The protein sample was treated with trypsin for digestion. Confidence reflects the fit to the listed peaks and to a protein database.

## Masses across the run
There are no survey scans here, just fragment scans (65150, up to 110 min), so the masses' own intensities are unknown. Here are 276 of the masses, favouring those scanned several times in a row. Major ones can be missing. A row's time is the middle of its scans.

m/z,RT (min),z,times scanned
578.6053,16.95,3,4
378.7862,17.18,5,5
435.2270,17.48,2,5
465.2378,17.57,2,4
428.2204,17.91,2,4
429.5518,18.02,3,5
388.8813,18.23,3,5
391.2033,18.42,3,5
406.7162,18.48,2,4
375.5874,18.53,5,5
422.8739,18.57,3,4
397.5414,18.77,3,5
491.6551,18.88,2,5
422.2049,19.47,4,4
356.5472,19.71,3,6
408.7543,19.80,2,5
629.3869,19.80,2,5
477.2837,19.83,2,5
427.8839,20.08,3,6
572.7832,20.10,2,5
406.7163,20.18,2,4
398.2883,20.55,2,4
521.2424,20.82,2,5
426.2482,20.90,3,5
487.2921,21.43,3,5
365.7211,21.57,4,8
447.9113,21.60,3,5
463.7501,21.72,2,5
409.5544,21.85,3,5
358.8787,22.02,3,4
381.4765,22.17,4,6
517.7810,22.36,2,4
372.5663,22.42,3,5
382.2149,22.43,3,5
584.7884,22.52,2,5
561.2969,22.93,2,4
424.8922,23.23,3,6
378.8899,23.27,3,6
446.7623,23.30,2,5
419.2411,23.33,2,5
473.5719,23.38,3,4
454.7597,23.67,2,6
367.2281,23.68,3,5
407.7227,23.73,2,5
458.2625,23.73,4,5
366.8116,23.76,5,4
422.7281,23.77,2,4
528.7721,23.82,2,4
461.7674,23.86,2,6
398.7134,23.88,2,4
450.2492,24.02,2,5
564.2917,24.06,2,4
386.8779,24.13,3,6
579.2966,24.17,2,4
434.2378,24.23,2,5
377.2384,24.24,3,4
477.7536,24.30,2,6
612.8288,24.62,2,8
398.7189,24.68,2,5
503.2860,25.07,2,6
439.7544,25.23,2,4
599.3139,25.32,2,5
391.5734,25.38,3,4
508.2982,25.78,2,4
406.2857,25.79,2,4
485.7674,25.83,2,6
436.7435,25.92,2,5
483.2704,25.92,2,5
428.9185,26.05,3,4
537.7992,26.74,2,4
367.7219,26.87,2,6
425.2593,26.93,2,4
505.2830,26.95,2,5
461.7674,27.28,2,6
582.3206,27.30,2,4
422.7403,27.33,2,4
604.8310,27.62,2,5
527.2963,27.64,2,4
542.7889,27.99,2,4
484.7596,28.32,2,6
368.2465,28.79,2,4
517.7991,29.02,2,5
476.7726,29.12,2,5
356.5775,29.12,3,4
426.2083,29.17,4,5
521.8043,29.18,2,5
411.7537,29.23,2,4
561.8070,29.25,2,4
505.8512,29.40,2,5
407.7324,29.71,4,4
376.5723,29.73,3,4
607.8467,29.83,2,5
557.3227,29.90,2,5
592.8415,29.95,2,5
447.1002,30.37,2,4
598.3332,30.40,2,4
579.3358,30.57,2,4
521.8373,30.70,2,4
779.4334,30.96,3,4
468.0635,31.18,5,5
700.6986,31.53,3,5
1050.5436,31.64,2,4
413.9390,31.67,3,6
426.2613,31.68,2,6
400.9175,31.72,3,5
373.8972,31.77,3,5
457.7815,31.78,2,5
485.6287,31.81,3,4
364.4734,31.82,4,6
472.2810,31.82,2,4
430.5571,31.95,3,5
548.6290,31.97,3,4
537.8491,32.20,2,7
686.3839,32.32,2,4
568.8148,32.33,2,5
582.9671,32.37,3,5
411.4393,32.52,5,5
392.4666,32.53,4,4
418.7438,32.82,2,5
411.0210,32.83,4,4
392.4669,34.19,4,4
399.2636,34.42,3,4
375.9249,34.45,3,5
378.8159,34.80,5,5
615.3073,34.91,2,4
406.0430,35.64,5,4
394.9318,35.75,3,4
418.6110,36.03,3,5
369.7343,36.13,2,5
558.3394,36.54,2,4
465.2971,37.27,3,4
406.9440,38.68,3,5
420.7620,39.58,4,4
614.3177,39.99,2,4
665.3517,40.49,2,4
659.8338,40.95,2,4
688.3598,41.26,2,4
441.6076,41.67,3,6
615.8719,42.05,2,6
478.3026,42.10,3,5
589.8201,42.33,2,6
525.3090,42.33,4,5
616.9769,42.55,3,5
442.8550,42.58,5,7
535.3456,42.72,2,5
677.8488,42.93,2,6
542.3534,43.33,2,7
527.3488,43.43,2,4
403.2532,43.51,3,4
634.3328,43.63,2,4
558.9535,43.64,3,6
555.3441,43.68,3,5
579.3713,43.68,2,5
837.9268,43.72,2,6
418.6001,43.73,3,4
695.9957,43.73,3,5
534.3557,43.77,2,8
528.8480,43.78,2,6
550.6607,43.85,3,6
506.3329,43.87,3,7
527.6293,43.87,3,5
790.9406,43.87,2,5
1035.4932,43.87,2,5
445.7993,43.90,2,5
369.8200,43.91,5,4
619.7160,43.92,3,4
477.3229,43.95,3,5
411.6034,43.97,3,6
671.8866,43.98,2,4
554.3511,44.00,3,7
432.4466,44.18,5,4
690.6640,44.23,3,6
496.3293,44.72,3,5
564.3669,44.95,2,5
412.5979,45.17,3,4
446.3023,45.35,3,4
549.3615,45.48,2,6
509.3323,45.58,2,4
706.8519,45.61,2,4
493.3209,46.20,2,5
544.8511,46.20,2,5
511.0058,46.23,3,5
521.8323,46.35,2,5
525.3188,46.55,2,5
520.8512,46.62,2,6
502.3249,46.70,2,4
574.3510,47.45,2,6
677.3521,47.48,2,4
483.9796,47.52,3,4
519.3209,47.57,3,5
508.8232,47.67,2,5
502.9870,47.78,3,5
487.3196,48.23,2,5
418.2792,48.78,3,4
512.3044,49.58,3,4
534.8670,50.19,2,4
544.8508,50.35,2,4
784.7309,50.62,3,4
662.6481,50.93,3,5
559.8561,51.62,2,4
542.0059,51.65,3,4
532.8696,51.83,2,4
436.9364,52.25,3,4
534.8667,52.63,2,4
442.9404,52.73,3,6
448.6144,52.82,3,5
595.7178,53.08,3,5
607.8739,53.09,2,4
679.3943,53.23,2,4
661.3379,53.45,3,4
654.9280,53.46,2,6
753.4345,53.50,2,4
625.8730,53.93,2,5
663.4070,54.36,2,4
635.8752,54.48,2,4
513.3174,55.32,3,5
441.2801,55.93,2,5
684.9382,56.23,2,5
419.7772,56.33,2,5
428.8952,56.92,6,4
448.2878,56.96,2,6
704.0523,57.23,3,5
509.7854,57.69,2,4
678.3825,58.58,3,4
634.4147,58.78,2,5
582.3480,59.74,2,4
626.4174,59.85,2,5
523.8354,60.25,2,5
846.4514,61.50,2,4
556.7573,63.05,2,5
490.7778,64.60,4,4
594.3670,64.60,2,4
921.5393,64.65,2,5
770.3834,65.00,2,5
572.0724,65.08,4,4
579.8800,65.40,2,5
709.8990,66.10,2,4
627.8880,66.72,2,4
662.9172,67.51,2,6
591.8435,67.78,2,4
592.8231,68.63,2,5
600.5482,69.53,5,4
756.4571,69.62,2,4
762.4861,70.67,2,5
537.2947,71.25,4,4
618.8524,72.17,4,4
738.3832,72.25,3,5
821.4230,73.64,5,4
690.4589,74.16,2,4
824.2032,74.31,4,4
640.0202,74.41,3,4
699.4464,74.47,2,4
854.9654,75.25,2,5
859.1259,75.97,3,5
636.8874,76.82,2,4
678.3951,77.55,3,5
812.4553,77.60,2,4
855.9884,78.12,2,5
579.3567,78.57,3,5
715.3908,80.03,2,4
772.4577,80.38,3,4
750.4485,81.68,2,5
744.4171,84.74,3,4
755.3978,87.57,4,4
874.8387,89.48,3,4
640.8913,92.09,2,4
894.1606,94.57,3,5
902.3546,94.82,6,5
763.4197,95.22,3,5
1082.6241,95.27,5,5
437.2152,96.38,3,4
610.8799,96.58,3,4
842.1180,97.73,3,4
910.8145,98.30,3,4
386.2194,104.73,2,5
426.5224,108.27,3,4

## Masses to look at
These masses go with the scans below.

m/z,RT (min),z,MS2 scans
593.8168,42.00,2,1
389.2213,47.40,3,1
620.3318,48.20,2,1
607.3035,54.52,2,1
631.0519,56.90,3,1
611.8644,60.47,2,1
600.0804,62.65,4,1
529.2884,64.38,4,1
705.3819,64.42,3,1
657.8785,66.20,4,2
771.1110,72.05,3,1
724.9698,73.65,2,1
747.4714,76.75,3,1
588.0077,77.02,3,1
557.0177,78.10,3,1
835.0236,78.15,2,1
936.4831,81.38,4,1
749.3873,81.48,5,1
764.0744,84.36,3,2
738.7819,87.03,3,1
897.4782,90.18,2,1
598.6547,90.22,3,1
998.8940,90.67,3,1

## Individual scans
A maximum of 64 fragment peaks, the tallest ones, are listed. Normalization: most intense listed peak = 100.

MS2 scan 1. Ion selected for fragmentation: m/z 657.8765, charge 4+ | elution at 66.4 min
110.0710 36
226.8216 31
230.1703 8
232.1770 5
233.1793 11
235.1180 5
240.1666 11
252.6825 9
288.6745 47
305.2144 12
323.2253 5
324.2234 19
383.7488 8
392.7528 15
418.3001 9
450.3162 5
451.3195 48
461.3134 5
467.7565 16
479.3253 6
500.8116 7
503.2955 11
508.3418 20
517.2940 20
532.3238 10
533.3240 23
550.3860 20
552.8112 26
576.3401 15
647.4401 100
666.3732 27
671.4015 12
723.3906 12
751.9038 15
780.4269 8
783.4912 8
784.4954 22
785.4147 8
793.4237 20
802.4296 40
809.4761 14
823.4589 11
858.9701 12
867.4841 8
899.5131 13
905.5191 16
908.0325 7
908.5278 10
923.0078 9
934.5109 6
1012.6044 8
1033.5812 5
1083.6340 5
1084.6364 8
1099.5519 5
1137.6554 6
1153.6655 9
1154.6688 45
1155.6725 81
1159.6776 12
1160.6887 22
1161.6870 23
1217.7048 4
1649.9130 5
Top candidate: (tmtpro)-RN(deam)MINVALNNGTLQHPVK(tmtpro) (99%)
Ions assigned: imm. H at 110.07; internal-HP at 235.12; b2++ at 288.67; intact tag at 305.21; y3++ at 324.22; y4++ at 392.75; y1 at 451.32; b1 at 461.31; b5++ at 467.76; b6++ at 517.29; y2 at 550.39; b7++ at 552.81; b2 at 576.34; y3 at 647.44; b9++ at 666.37; b10++ at 723.39; b11++ at 751.90; y4 at 784.50; b12-H2O++ at 793.42; b12++ at 802.43; b13++ at 858.97; b14++ at 923.01; b5 at 934.51; b6 at 1033.58; b8 at 1217.70

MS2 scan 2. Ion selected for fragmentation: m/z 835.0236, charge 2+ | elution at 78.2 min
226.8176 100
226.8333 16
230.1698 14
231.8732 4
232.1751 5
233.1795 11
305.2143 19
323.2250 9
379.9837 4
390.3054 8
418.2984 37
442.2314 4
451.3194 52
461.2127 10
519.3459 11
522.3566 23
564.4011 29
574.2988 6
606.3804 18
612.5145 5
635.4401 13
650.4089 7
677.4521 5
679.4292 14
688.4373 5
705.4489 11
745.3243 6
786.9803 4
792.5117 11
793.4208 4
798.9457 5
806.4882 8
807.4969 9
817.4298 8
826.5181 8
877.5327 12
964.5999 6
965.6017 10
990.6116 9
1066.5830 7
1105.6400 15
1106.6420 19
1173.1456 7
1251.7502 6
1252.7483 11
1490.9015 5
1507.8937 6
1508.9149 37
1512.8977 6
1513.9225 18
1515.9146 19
Top candidate: (tmtpro)-LTSVTAIDLK(tmtpro) (99%)
Ions assigned: intact tag at 305.21; a1 at 390.31; b1 at 418.30; y1 at 451.32; b2 at 519.35; y2 at 564.40; b3 at 606.38; a4 at 677.45; y3 at 679.43; b4 at 705.45; y4 at 792.51; b5 at 806.49; parent-NH3++ at 826.52; b6 at 877.53; y6 at 964.60; b7 at 990.61; b8 at 1105.64; b8 isotope at 1106.64; y9 at 1251.75

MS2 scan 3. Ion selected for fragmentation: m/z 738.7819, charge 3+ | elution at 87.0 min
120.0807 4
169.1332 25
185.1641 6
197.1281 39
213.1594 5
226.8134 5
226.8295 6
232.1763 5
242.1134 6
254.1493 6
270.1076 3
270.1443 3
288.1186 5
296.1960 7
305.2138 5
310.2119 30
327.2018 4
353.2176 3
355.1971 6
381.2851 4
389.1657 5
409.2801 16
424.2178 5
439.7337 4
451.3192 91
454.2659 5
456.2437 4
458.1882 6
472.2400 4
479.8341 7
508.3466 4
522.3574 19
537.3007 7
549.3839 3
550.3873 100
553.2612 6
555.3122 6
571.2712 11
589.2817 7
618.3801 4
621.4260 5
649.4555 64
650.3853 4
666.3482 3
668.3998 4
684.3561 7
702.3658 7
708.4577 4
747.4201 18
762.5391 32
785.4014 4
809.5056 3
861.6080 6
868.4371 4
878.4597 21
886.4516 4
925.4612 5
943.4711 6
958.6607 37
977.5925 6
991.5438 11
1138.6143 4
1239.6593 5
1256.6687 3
Top candidate: TSAESILTTGPVVPVIVVK(tmtpro) (99%)
Ions assigned: internal-PV-CO at 169.13; internal-VI-CO at 185.16; internal-PV at 197.13; internal-VI at 213.16; b3-H2O at 242.11; internal-GPV at 254.15; internal-SAE-H2O at 270.11; internal-SAE at 288.12; internal-PVV at 296.20; intact tag at 305.21; internal-PVI at 310.21; internal-GPVV at 353.22; internal-TGPV at 355.20; b4 at 389.17; internal-VPVI at 409.28; y1 at 451.32; b5-H2O at 458.19; y6++ at 479.83; internal-PVIVV at 508.35; y2 at 550.39; b6-H2O at 571.27; b6 at 589.28; y3 at 649.46; b7-H2O at 684.36; b7 at 702.37; y4 at 762.54; b8-H2O at 785.40; y5 at 861.61; b9-H2O at 886.45; b10-H2O at 943.47; y6 at 958.66; b13 at 1256.67

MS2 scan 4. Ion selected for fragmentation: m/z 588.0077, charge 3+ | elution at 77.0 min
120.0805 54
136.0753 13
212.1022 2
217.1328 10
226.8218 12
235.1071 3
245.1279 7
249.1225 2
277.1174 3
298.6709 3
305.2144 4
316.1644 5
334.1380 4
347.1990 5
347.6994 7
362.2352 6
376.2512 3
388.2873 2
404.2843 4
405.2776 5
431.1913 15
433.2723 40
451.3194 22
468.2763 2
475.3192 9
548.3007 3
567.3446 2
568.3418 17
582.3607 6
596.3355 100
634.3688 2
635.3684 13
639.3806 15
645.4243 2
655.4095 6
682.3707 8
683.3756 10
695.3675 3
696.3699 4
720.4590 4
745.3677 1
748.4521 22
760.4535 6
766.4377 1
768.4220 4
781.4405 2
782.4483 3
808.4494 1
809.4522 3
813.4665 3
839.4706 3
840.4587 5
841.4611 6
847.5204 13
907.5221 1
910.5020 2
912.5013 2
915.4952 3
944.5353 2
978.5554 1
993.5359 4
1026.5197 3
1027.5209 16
Top candidate: (tmtpro)-VSSGLVFEGMK(tmtpro) (99%)
Ions assigned: imm. F at 120.08; intact tag at 305.21; internal-FEG at 334.14; b1 at 404.28; y1 at 451.32; y2 at 582.36; b4 at 635.37; y3 at 639.38; a5 at 720.46; b5 at 748.45; y4 at 768.42; b6 at 847.52; y5 at 915.50

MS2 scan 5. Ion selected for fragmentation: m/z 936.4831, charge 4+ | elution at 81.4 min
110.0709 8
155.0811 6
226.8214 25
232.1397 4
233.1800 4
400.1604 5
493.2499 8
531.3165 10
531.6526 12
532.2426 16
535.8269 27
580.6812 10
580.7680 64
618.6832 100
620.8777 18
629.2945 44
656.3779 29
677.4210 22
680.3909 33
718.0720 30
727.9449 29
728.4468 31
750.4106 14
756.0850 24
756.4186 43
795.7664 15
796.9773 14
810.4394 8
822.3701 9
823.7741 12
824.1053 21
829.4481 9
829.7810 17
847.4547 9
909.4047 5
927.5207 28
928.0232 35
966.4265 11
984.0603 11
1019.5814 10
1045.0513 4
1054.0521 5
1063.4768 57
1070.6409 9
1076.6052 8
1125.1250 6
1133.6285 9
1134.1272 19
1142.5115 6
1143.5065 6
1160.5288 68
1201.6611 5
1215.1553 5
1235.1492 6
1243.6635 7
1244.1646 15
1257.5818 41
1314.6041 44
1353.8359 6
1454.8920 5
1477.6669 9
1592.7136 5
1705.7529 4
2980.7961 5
Top candidate: (tmtpro)-K(tmtpro)AFDLGITHFDLANNYGPPPGSAEENFGR (99%)
Ions assigned: imm. H at 110.07; internal-GP at 155.08; y2 at 232.14; internal-HFD at 400.16; y4 at 493.25; b9+++ at 531.32; b9+++ isotope at 531.65; y10++ at 532.24; b4++ at 535.83; y11++ at 580.77; b11+++ at 618.68; b6++ at 620.88; y12++ at 629.29; b12+++ at 656.38; b7++ at 677.42; b14+++ at 718.07; b8++ at 727.94; b8++ isotope at 728.45; b15+++ at 756.09; b15+++ isotope at 756.42; b16+++ at 810.44; y7 at 822.37; b17+++ at 829.45; b17+++ isotope at 829.78; y8 at 909.40; b11++ at 927.52; b11++ isotope at 928.02; y9 at 966.43; b12++ at 984.06; b13++ at 1019.58; y10 at 1063.48; b4 at 1070.64; b14++ at 1076.61; b15++ at 1133.63; b15++ isotope at 1134.13; y11-H2O at 1142.51; y11-NH3 at 1143.51; y11 at 1160.53; b16++ at 1215.16; b17-NH3++ at 1235.15; b17++ at 1243.66; b17++ isotope at 1244.16; y12 at 1257.58; y13 at 1314.60; b7 at 1353.84; b8 at 1454.89; y14 at 1477.67; y16 at 1705.75

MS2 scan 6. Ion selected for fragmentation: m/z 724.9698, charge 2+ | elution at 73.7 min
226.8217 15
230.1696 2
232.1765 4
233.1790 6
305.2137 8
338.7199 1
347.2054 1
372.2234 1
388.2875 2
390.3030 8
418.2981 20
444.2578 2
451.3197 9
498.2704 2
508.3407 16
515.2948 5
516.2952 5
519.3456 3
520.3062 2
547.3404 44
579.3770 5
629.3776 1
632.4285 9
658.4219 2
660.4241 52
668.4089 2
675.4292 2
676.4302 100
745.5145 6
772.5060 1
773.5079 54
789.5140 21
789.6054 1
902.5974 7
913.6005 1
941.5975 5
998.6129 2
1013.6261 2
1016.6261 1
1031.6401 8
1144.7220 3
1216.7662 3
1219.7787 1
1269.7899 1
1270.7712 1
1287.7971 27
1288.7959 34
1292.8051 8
Top candidate: (tmtpro)-LEILPAGK(tmtpro) (99%)
Ions assigned: intact tag at 305.21; y4++ at 338.72; a1 at 390.30; b1 at 418.30; y1 at 451.32; y2 at 508.34; a2 at 519.35; b2 at 547.34; y3 at 579.38; a3 at 632.43; y4-H2O at 658.42; b3 at 660.42; y4 at 676.43; a4 at 745.51; b4 at 773.51; y5 at 789.51; y6 at 902.60; a6 at 913.60; b6 at 941.60; b7 at 998.61; y7-H2O at 1013.63; y7 at 1031.64

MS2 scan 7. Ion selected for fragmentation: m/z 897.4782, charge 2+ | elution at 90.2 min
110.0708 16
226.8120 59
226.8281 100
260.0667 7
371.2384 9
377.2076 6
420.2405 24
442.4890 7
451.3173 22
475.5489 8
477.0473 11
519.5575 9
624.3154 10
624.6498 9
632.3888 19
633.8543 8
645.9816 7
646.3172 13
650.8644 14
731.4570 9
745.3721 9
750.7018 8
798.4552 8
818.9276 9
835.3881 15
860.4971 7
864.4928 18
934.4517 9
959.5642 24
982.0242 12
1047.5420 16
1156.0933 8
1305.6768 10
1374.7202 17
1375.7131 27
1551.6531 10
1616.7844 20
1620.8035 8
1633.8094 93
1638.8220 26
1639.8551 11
Top candidate: (tmtpro)-DWNDVIWAITTR (90%)
Ions assigned: b1 at 420.24; b4 at 835.39; y7 at 860.50; b5 at 934.45; y8 at 959.56; b6 at 1047.54; y11 at 1374.72; y11 isotope at 1375.71
Further peaks fit a co-eluting peptide: (tmtpro)-DLVVHPGAGNPDGTVLNALLHYYPPIADVPR (4+, m/z 896.98): y3 at 371.24; b3 at 632.39; b4 at 731.46; y8 at 864.49

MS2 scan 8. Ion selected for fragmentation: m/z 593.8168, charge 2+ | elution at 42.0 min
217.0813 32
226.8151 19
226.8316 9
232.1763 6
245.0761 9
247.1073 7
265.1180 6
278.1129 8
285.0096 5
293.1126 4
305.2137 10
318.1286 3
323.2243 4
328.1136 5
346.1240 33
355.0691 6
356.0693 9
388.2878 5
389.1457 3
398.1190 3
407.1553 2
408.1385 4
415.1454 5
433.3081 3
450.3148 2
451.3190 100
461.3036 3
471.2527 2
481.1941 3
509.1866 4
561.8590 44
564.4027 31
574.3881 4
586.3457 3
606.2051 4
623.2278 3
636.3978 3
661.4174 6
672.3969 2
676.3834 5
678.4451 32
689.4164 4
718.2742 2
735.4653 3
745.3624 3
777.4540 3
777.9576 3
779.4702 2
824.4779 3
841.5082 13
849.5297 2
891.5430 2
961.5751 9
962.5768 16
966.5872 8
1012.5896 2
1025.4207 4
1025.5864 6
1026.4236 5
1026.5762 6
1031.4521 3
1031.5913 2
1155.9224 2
Top candidate: TDEYNIK(tmtpro) (98%)
Ions assigned: b2 at 217.08; internal-DE at 245.08; internal-EY-CO at 265.12; internal-YN at 278.11; internal-EY at 293.11; intact tag at 305.21; a3 at 318.13; b3-H2O at 328.11; b3 at 346.12; internal-EYN-H2O at 389.15; internal-EYN at 407.16; internal-DEY at 408.14; y1-H2O at 433.31; y1 at 451.32; a4 at 481.19; b4 at 509.19; y2 at 564.40; b5-NH3 at 606.21; b5 at 623.23; y3-NH3 at 661.42; y3 at 678.45; y4-NH3 at 824.48; y4 at 841.51

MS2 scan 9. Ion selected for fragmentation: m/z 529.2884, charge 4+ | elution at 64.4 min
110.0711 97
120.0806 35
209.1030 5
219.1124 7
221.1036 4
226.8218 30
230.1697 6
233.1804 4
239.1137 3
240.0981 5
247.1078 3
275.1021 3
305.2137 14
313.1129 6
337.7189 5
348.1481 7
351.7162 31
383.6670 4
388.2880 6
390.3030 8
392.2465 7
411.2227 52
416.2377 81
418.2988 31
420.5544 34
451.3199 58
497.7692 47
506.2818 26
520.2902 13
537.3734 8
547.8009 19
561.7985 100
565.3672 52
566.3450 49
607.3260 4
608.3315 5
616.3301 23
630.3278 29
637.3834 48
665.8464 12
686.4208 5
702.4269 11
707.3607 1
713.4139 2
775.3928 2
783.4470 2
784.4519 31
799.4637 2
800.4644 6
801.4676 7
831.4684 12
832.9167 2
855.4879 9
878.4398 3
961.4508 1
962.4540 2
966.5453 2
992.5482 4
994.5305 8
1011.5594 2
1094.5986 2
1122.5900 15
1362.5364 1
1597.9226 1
Top candidate: (tmtpro)-LFHEYQHAFADK(tmtpro) (99%)
Ions assigned: imm. H at 110.07; imm. F at 120.08; internal-HA at 209.10; internal-AF at 219.11; intact tag at 305.21; b3++ at 351.72; a1 at 390.30; b4++ at 416.24; b1 at 418.30; b7+++ at 420.55; y1 at 451.32; b5++ at 497.77; a2 at 537.37; b6++ at 561.80; b2 at 565.37; y2 at 566.35; b7++ at 630.33; y3 at 637.38; b8++ at 665.85; b3 at 702.43; y10++ at 775.39; y4 at 784.45; b4 at 831.47; y5 at 855.49; y6 at 992.55; b5 at 994.53; a6 at 1094.60; b6 at 1122.59

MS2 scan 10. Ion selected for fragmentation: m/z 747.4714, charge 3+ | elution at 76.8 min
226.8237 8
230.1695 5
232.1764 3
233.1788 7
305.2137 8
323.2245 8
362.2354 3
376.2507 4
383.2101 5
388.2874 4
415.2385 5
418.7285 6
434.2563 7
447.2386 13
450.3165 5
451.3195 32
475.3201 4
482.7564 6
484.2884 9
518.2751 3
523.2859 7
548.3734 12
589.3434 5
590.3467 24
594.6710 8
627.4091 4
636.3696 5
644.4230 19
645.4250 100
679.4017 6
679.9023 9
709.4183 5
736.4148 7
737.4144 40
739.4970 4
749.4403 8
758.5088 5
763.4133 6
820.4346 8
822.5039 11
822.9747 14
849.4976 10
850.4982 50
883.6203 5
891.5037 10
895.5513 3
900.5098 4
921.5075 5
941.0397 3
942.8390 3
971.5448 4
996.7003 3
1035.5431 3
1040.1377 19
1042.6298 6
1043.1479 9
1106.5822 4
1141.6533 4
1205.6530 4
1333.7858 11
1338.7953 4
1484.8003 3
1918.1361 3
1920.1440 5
Top candidate: (tmtpro)-ELSEGPITLIK(tmtpro)K(tmtpro) (90%)
Ions assigned: intact tag at 305.21; b1 at 434.26; y1 at 451.32; y8++ at 739.50; b4 at 763.41; b5 at 820.43; y2 at 883.62; b11++ at 895.55; y3 at 996.70
Further peaks fit a co-eluting peptide: (tmtpro)-GLDFIPPK(tmtpro) (2+, m/z 747.96): b2 at 475.32; y2 at 548.37; b3 at 590.35; y3 at 645.43; b4 at 737.41; y4 at 758.51; b5 at 850.50

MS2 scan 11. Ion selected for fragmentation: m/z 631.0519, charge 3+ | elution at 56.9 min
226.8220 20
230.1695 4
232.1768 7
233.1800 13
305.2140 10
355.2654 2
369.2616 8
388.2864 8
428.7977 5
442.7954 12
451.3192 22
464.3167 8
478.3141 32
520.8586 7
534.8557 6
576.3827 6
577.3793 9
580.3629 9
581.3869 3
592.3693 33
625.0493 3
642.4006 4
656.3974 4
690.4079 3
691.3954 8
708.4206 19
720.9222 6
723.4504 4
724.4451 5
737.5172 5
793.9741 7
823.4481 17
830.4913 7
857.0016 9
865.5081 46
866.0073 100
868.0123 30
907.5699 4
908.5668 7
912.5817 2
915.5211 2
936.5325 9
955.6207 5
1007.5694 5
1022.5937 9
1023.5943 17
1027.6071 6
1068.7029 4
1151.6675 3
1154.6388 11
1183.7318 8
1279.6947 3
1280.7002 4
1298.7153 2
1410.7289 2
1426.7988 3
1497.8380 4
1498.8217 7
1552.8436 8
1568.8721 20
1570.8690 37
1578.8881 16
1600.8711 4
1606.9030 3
Top candidate: (tmtpro)-K(tmtpro)FAIDQEK(tmtpro) (99%)
Ions assigned: intact tag at 305.21; b1++ at 369.26; b2++ at 442.80; y1 at 451.32; b3++ at 478.31; b4++ at 534.86; y2 at 580.36; b5++ at 592.37; parent-H2O+++ at 625.05; b6++ at 656.40; y3-H2O at 690.41; y3-NH3 at 691.40; y3 at 708.42; b7++ at 720.92; b1 at 737.52; y4 at 823.45; y5 at 936.53; b3 at 955.62; y6 at 1007.57; b4 at 1068.70; y7 at 1154.64; b5 at 1183.73

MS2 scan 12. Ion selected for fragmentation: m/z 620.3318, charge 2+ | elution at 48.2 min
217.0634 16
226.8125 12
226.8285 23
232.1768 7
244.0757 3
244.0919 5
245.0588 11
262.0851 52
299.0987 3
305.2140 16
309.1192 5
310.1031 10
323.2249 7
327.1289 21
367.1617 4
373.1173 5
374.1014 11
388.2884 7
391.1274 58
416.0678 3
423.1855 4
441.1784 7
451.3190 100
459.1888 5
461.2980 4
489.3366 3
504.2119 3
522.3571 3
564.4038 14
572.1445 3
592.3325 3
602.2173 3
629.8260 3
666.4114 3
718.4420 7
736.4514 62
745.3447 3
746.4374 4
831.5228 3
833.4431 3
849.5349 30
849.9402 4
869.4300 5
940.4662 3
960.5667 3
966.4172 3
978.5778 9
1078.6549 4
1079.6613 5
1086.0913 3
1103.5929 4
Top candidate: M(ox)NELDGIK(tmtpro) (99%)
Ions assigned: b2-H2O at 244.08; internal-NE at 244.09; b2-NH3 at 245.06; b2 at 262.09; intact tag at 305.21; b3-CH4SO at 327.13; b3-H2O at 373.12; b3-NH3 at 374.10; b3 at 391.13; y1 at 451.32; b4 at 504.21; y2 at 564.40; b5-NH3 at 602.22; y4-H2O at 718.44; y4 at 736.45; y5-H2O at 831.52; y5 at 849.53; y6-H2O at 960.57; y6 at 978.58

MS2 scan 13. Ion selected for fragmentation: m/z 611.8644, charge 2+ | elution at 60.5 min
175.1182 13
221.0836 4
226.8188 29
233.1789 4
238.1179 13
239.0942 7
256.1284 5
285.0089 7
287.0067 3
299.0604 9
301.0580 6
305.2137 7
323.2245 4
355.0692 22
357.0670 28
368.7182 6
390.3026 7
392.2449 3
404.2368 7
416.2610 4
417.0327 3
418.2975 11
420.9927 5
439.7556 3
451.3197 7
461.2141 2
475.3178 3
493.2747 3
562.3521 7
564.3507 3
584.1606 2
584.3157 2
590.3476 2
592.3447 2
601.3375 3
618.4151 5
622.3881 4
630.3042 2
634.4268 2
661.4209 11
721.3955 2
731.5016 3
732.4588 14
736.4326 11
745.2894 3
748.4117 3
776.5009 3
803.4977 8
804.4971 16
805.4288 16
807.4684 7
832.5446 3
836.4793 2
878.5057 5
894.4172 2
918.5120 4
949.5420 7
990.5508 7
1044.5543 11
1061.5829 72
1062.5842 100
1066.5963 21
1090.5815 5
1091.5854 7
Top candidate: (tmtpro)-IGFNAAAVR (99%)
Ions assigned: y1 at 175.12; intact tag at 305.21; a1 at 390.30; y4 at 416.26; b1 at 418.30; b2 at 475.32; y6-NH3 at 584.32; y6 at 601.34; b3 at 622.39; b4 at 736.43; y7 at 748.41; y8 at 805.43; b5 at 807.47; b6 at 878.51; b7 at 949.54

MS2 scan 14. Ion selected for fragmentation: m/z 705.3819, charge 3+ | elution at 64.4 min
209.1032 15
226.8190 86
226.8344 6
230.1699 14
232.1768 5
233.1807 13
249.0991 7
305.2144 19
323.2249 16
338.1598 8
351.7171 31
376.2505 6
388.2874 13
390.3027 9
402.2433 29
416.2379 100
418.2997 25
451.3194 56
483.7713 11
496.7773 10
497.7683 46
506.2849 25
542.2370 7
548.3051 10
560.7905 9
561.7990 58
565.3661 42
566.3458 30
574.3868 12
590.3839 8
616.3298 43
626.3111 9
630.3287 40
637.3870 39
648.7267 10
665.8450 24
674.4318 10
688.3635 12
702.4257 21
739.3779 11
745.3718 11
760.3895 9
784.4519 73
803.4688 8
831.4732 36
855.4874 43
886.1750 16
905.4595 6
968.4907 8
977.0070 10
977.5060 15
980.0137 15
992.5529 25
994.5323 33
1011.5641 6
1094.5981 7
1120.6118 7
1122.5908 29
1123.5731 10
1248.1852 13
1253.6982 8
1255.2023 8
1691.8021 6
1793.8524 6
Same neutral mass as scan 9, at another charge and at about the same time. Shared peaks include scan 9's b7++, b8++, y1, y2, y3, y4, y5 and y6.
Top candidate: (tmtpro)-LFHEYQHAFADK(tmtpro) (99%)
Ions assigned: internal-HA at 209.10; intact tag at 305.21; b3++ at 351.72; a1 at 390.30; b4++ at 416.24; b1 at 418.30; y1 at 451.32; y6++ at 496.78; b5++ at 497.77; b6++ at 561.80; b2 at 565.37; y2 at 566.35; b7++ at 630.33; y3 at 637.39; b8++ at 665.85; a3 at 674.43; b3 at 702.43; b9++ at 739.38; y4 at 784.45; a4 at 803.47; b4 at 831.47; y5 at 855.49; y6 at 992.55; b5 at 994.53; a6 at 1094.60; y7 at 1120.61; b6 at 1122.59

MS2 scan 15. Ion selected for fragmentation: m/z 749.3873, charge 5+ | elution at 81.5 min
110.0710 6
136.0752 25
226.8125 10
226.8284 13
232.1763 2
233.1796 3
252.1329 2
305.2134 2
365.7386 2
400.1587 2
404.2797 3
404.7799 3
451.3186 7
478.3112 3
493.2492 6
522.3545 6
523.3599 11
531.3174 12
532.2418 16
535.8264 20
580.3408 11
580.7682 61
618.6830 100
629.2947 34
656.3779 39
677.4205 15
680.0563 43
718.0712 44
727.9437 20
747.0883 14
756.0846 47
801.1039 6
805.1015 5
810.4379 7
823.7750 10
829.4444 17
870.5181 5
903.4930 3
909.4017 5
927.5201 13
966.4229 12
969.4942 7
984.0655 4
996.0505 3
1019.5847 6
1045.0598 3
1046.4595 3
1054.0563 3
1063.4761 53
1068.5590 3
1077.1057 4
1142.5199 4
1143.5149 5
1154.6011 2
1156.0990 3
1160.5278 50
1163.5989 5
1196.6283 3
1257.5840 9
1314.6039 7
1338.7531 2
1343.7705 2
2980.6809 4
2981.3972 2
Same neutral mass as scan 5, in a different charge state and at about the same time. The peaks in common include that scan's y9, y10, y10++, y11, y11++, y12, y12++ and y13.
Top candidate: (tmtpro)-K(tmtpro)AFDLGITHFDLANNYGPPPGSAEENFGR (99%)
Ions assigned: imm. H at 110.07; imm. Y at 136.08; internal-GPP at 252.13; intact tag at 305.21; internal-HFD at 400.16; b2++ at 404.78; b3++ at 478.31; y4 at 493.25; b9+++ at 531.32; y10++ at 532.24; b4++ at 535.83; b10+++ at 580.34; y11++ at 580.77; b11+++ at 618.68; y12++ at 629.29; b12+++ at 656.38; b7++ at 677.42; b13+++ at 680.06; b14+++ at 718.07; b8++ at 727.94; b15+++ at 756.08; b16+++ at 810.44; b17+++ at 829.44; y8 at 909.40; b11++ at 927.52; y9 at 966.42; b12++ at 984.07; b13++ at 1019.58; y10-NH3 at 1046.46; y10 at 1063.48; y11-H2O at 1142.52; y11-H2O isotope at 1143.51; y11 at 1160.53; y12 at 1257.58; y13 at 1314.60

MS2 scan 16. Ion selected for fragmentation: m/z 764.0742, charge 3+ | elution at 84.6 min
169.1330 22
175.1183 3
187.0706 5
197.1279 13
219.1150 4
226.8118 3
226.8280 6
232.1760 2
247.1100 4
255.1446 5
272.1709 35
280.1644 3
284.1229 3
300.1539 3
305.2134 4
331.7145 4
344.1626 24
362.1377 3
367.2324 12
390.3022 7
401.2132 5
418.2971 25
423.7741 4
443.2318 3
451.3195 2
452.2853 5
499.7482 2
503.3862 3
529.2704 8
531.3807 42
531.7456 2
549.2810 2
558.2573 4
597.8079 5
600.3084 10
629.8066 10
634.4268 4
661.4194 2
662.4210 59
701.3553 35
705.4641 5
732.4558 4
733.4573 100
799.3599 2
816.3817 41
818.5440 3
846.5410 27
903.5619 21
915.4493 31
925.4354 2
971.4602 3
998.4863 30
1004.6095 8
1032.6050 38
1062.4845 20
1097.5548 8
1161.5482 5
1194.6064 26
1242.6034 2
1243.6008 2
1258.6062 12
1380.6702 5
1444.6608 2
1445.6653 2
Top candidate: (tmtpro)-LLMAIGEPVM(ox)VDTAQEPR (99%)
Ions assigned: internal-PV-CO at 169.13; y1 at 175.12; internal-GE at 187.07; internal-PV at 197.13; internal-VM(ox)-CO at 219.12; internal-VM(ox) at 247.11; y2-NH3 at 255.14; y2 at 272.17; internal-GEP at 284.12; internal-IGE at 300.15; intact tag at 305.21; internal-PVM(ox) at 344.16; internal-M(ox)VD at 362.14; a1 at 390.30; y3 at 401.21; b1 at 418.30; internal-PVM(ox)V at 443.23; y9-CH4SO++ at 499.75; a2 at 503.39; y4 at 529.27; b2 at 531.38; y9++ at 531.75; internal-PVM(ox)VD at 558.26; y11-CH4SO++ at 597.81; y5 at 600.31; y11++ at 629.81; a3 at 634.43; b3 at 662.42; y6 at 701.36; a4 at 705.46; b4 at 733.46; y7-NH3 at 799.36; y7 at 816.38; a5 at 818.54; b5 at 846.54; b6 at 903.56; y8 at 915.45; y9-CH4SO at 998.49; a7 at 1004.61; b7 at 1032.61; y9 at 1062.48; y10-CH4SO at 1097.55; y10 at 1161.55; y11-CH4SO at 1194.61; y11 at 1258.61; y13-CH4SO at 1380.67; y13 at 1444.66; y13 isotope at 1445.67

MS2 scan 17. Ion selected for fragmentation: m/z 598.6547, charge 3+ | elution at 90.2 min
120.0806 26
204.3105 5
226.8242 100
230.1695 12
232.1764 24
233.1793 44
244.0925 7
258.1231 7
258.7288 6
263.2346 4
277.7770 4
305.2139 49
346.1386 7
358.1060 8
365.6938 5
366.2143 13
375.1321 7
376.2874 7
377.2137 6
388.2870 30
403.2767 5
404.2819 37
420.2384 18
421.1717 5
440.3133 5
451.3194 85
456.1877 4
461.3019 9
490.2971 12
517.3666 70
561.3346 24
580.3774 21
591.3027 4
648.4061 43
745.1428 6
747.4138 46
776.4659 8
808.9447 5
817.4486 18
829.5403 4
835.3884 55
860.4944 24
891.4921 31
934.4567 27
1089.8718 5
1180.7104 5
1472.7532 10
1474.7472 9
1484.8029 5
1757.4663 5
Same neutral mass as scan 7, at another charge and at about the same time. Shared peaks include that scan's b1, b4, b5 and y7.
Top candidate: (tmtpro)-DWNDVIWAITTR (99%)
Ions assigned: intact tag at 305.21; y6-NH3++ at 365.69; y3 at 377.21; b1 at 420.24; y4 at 490.30; y5 at 561.33; y6 at 747.41; b4 at 835.39; y7 at 860.49; b5 at 934.46

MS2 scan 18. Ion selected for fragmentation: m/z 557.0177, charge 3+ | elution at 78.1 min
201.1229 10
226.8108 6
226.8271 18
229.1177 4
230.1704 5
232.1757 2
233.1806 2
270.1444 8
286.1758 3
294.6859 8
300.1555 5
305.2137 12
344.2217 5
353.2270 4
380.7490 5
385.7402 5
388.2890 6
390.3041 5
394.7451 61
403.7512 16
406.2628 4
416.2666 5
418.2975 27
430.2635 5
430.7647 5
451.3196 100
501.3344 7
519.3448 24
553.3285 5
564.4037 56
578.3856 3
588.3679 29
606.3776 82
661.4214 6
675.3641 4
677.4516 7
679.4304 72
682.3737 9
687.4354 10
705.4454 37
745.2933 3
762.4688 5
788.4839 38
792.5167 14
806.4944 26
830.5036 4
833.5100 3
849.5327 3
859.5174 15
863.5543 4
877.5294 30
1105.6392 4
Same neutral mass as scan 2, at another charge and at about the same time. The peaks in common include that scan's b4, b5, b6, b8, y1, y2, y3 and y4.
Top candidate: (tmtpro)-LTSVTAIDLK(tmtpro) (99%)
Ions assigned: internal-VT at 201.12; internal-ID at 229.12; internal-TAI at 286.18; internal-AID at 300.16; intact tag at 305.21; a1 at 390.30; b1 at 418.30; y1 at 451.32; b2-H2O at 501.33; b2 at 519.34; y2 at 564.40; a3 at 578.39; b3-H2O at 588.37; b3 at 606.38; y3-H2O at 661.42; a4 at 677.45; y3 at 679.43; b4-H2O at 687.44; b4 at 705.45; b5-H2O at 788.48; y4 at 792.52; b5 at 806.49; a6 at 849.53; b6-H2O at 859.52; y5 at 863.55; b6 at 877.53; b8 at 1105.64

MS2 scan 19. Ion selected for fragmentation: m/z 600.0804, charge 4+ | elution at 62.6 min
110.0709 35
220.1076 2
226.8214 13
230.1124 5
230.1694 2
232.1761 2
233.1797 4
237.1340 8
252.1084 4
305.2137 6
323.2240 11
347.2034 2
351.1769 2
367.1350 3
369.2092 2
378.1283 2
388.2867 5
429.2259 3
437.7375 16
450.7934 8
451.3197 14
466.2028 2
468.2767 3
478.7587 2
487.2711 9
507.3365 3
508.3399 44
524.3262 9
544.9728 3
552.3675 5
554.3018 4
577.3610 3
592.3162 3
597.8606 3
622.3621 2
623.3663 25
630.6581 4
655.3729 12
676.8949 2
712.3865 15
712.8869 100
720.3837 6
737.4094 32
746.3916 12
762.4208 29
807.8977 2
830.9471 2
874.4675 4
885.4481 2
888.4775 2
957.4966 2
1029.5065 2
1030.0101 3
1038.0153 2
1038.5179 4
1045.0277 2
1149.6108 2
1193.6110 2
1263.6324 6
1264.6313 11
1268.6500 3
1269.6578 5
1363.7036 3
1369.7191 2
Top candidate: (tmtpro)-YK(tmtpro)FFDDVHNN(deam)GK(tmtpro) (99%)
Ions assigned: imm. H at 110.07; internal-VH at 237.13; internal-HN at 252.11; intact tag at 305.21; internal-VHN at 351.18; internal-HNN(deam) at 367.14; y4++ at 369.21; internal-FDD at 378.13; y5-NH3++ at 429.23; y5++ at 437.74; b2++ at 450.79; y1 at 451.32; internal-DVHN at 466.20; b1 at 468.28; y6-NH3++ at 478.76; y6++ at 487.27; y2 at 508.34; b3++ at 524.33; b8+++ at 554.30; b9+++ at 592.32; b4++ at 597.86; y3 at 623.37; b10+++ at 630.66; b5++ at 655.37; b6++ at 712.89; y4-NH3 at 720.38; y4 at 737.41; b7++ at 762.42; b8++ at 830.95; y5 at 874.47

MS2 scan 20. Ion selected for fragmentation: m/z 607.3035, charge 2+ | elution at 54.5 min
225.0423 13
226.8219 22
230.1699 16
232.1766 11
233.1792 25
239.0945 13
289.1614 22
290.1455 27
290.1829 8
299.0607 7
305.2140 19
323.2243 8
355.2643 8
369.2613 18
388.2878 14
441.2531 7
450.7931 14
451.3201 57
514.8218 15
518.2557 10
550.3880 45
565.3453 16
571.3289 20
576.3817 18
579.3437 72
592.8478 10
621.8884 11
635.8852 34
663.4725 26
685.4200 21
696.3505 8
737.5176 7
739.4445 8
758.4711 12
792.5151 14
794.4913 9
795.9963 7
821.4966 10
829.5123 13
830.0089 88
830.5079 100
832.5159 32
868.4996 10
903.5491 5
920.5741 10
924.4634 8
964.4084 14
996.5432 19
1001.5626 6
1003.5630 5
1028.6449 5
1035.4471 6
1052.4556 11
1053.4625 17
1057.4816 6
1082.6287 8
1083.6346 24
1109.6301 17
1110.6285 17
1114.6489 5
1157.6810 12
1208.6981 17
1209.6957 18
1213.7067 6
Top candidate: (tmtpro)-FEDLDDR (70%)
Ions assigned: y2 at 290.15; intact tag at 305.21; y4 at 518.26; b3 at 696.35; b5 at 924.46

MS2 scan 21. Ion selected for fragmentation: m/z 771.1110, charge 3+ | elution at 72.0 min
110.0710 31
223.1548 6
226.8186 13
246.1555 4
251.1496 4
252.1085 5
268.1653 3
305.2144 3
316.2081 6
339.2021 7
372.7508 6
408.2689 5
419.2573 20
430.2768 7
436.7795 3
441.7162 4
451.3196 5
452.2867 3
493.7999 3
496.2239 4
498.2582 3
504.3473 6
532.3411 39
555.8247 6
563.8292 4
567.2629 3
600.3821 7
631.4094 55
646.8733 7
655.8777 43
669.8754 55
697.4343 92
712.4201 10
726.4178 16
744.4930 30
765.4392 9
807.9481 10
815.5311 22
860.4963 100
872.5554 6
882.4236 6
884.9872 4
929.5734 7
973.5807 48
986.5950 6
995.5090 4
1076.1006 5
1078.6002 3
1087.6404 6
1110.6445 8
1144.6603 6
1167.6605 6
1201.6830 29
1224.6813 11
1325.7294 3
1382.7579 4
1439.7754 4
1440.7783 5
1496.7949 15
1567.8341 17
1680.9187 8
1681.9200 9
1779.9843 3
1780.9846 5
Top candidate: (tmtpro)-NIVIAGGGTGGHIYPGIAIAR (99%)
Ions assigned: imm. H at 110.07; internal-HI-CO at 223.15; y2 at 246.16; internal-HI at 251.15; internal-GGH at 252.11; internal-PGI at 268.17; intact tag at 305.21; internal-PGIA at 339.20; b1 at 419.26; y4 at 430.28; internal-PGIAI at 452.29; a2 at 504.35; b2 at 532.34; y10++ at 555.82; y6 at 600.38; b3 at 631.41; b12++ at 669.88; y7 at 697.43; b13++ at 726.42; b4 at 744.49; parent-NH3+++ at 765.44; b14++ at 807.95; b5 at 815.53; y8 at 860.50; b6 at 872.56; b16++ at 884.99; b7 at 929.57; y9 at 973.58; b8 at 986.60; b9 at 1087.64; y10 at 1110.64; b10 at 1144.66; y11 at 1167.66; b11 at 1201.68; y12 at 1224.68; y13 at 1325.73; y14 at 1382.76; y15 at 1439.78; y15 isotope at 1440.78; y16 at 1496.79; y17 at 1567.83; y18 at 1680.92; y18 isotope at 1681.92; y19 at 1779.98; y19 isotope at 1780.98

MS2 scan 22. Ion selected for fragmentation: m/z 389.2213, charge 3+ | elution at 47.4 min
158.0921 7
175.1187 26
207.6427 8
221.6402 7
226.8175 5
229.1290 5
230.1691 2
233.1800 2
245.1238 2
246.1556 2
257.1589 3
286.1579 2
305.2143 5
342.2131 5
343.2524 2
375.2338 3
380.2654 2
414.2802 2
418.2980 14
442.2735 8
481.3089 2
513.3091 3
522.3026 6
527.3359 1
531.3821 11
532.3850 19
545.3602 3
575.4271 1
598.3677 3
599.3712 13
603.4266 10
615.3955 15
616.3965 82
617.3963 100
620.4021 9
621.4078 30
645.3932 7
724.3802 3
Top candidate: (tmtpro)-HAMFLSR (98%)
Ions assigned: y1-NH3 at 158.09; y1 at 175.12; b1++ at 221.64; y2-NH3 at 245.12; b2++ at 257.16; intact tag at 305.21; y3 at 375.23; a1 at 414.28; b1 at 442.27; b2 at 513.31; y4 at 522.30; y6 at 724.38

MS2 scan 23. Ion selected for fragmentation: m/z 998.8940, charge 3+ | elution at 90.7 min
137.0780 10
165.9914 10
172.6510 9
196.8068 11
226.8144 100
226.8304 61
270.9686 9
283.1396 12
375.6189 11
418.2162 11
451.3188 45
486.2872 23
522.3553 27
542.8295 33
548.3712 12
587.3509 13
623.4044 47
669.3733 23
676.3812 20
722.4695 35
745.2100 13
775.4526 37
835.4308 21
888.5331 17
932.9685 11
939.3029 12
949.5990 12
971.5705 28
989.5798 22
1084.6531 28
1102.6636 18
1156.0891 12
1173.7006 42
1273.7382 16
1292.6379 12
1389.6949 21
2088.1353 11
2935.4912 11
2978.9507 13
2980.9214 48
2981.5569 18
Top candidate: (tmtpro)-IEEVLTLALQNEPSGM(ox)QVVTAK(tmtpro) (99%)
Ions assigned: y1 at 451.32; y2 at 522.36; y3 at 623.40; y10++ at 669.37; b3 at 676.38; y4 at 722.47; b4 at 775.45; b5 at 888.53; y6 at 949.60; b6-H2O at 971.57; b6 at 989.58; b7-H2O at 1084.65; b7 at 1102.66; b8 at 1173.70; y10-CH4SO at 1273.74

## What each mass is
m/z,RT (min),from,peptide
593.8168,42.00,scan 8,TDEYNIK(tmtpro)
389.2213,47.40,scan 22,(tmtpro)-HAMFLSR
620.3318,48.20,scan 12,M(ox)NELDGIK(tmtpro)
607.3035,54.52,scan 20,(tmtpro)-FEDLDDR (uncertain)
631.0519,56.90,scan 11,(tmtpro)-K(tmtpro)FAIDQEK(tmtpro)
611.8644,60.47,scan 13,(tmtpro)-IGFNAAAVR
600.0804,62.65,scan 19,(tmtpro)-YK(tmtpro)FFDDVHNN(deam)GK(tmtpro)
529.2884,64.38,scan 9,(tmtpro)-LFHEYQHAFADK(tmtpro)
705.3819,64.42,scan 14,(tmtpro)-LFHEYQHAFADK(tmtpro)
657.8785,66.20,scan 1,(tmtpro)-RN(deam)MINVALNNGTLQHPVK(tmtpro)
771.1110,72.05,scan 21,(tmtpro)-NIVIAGGGTGGHIYPGIAIAR
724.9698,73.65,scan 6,(tmtpro)-LEILPAGK(tmtpro)
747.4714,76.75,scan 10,(tmtpro)-ELSEGPITLIK(tmtpro)K(tmtpro)
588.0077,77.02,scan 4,(tmtpro)-VSSGLVFEGMK(tmtpro)
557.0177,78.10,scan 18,(tmtpro)-LTSVTAIDLK(tmtpro)
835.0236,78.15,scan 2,(tmtpro)-LTSVTAIDLK(tmtpro)
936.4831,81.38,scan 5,(tmtpro)-K(tmtpro)AFDLGITHFDLANNYGPPPGSAEENFGR
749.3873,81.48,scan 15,(tmtpro)-K(tmtpro)AFDLGITHFDLANNYGPPPGSAEENFGR
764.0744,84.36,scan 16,(tmtpro)-LLMAIGEPVM(ox)VDTAQEPR
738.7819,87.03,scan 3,TSAESILTTGPVVPVIVVK(tmtpro)
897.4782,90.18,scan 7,(tmtpro)-DWNDVIWAITTR
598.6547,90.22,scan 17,(tmtpro)-DWNDVIWAITTR
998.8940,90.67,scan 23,(tmtpro)-IEEVLTLALQNEPSGM(ox)QVVTAK(tmtpro)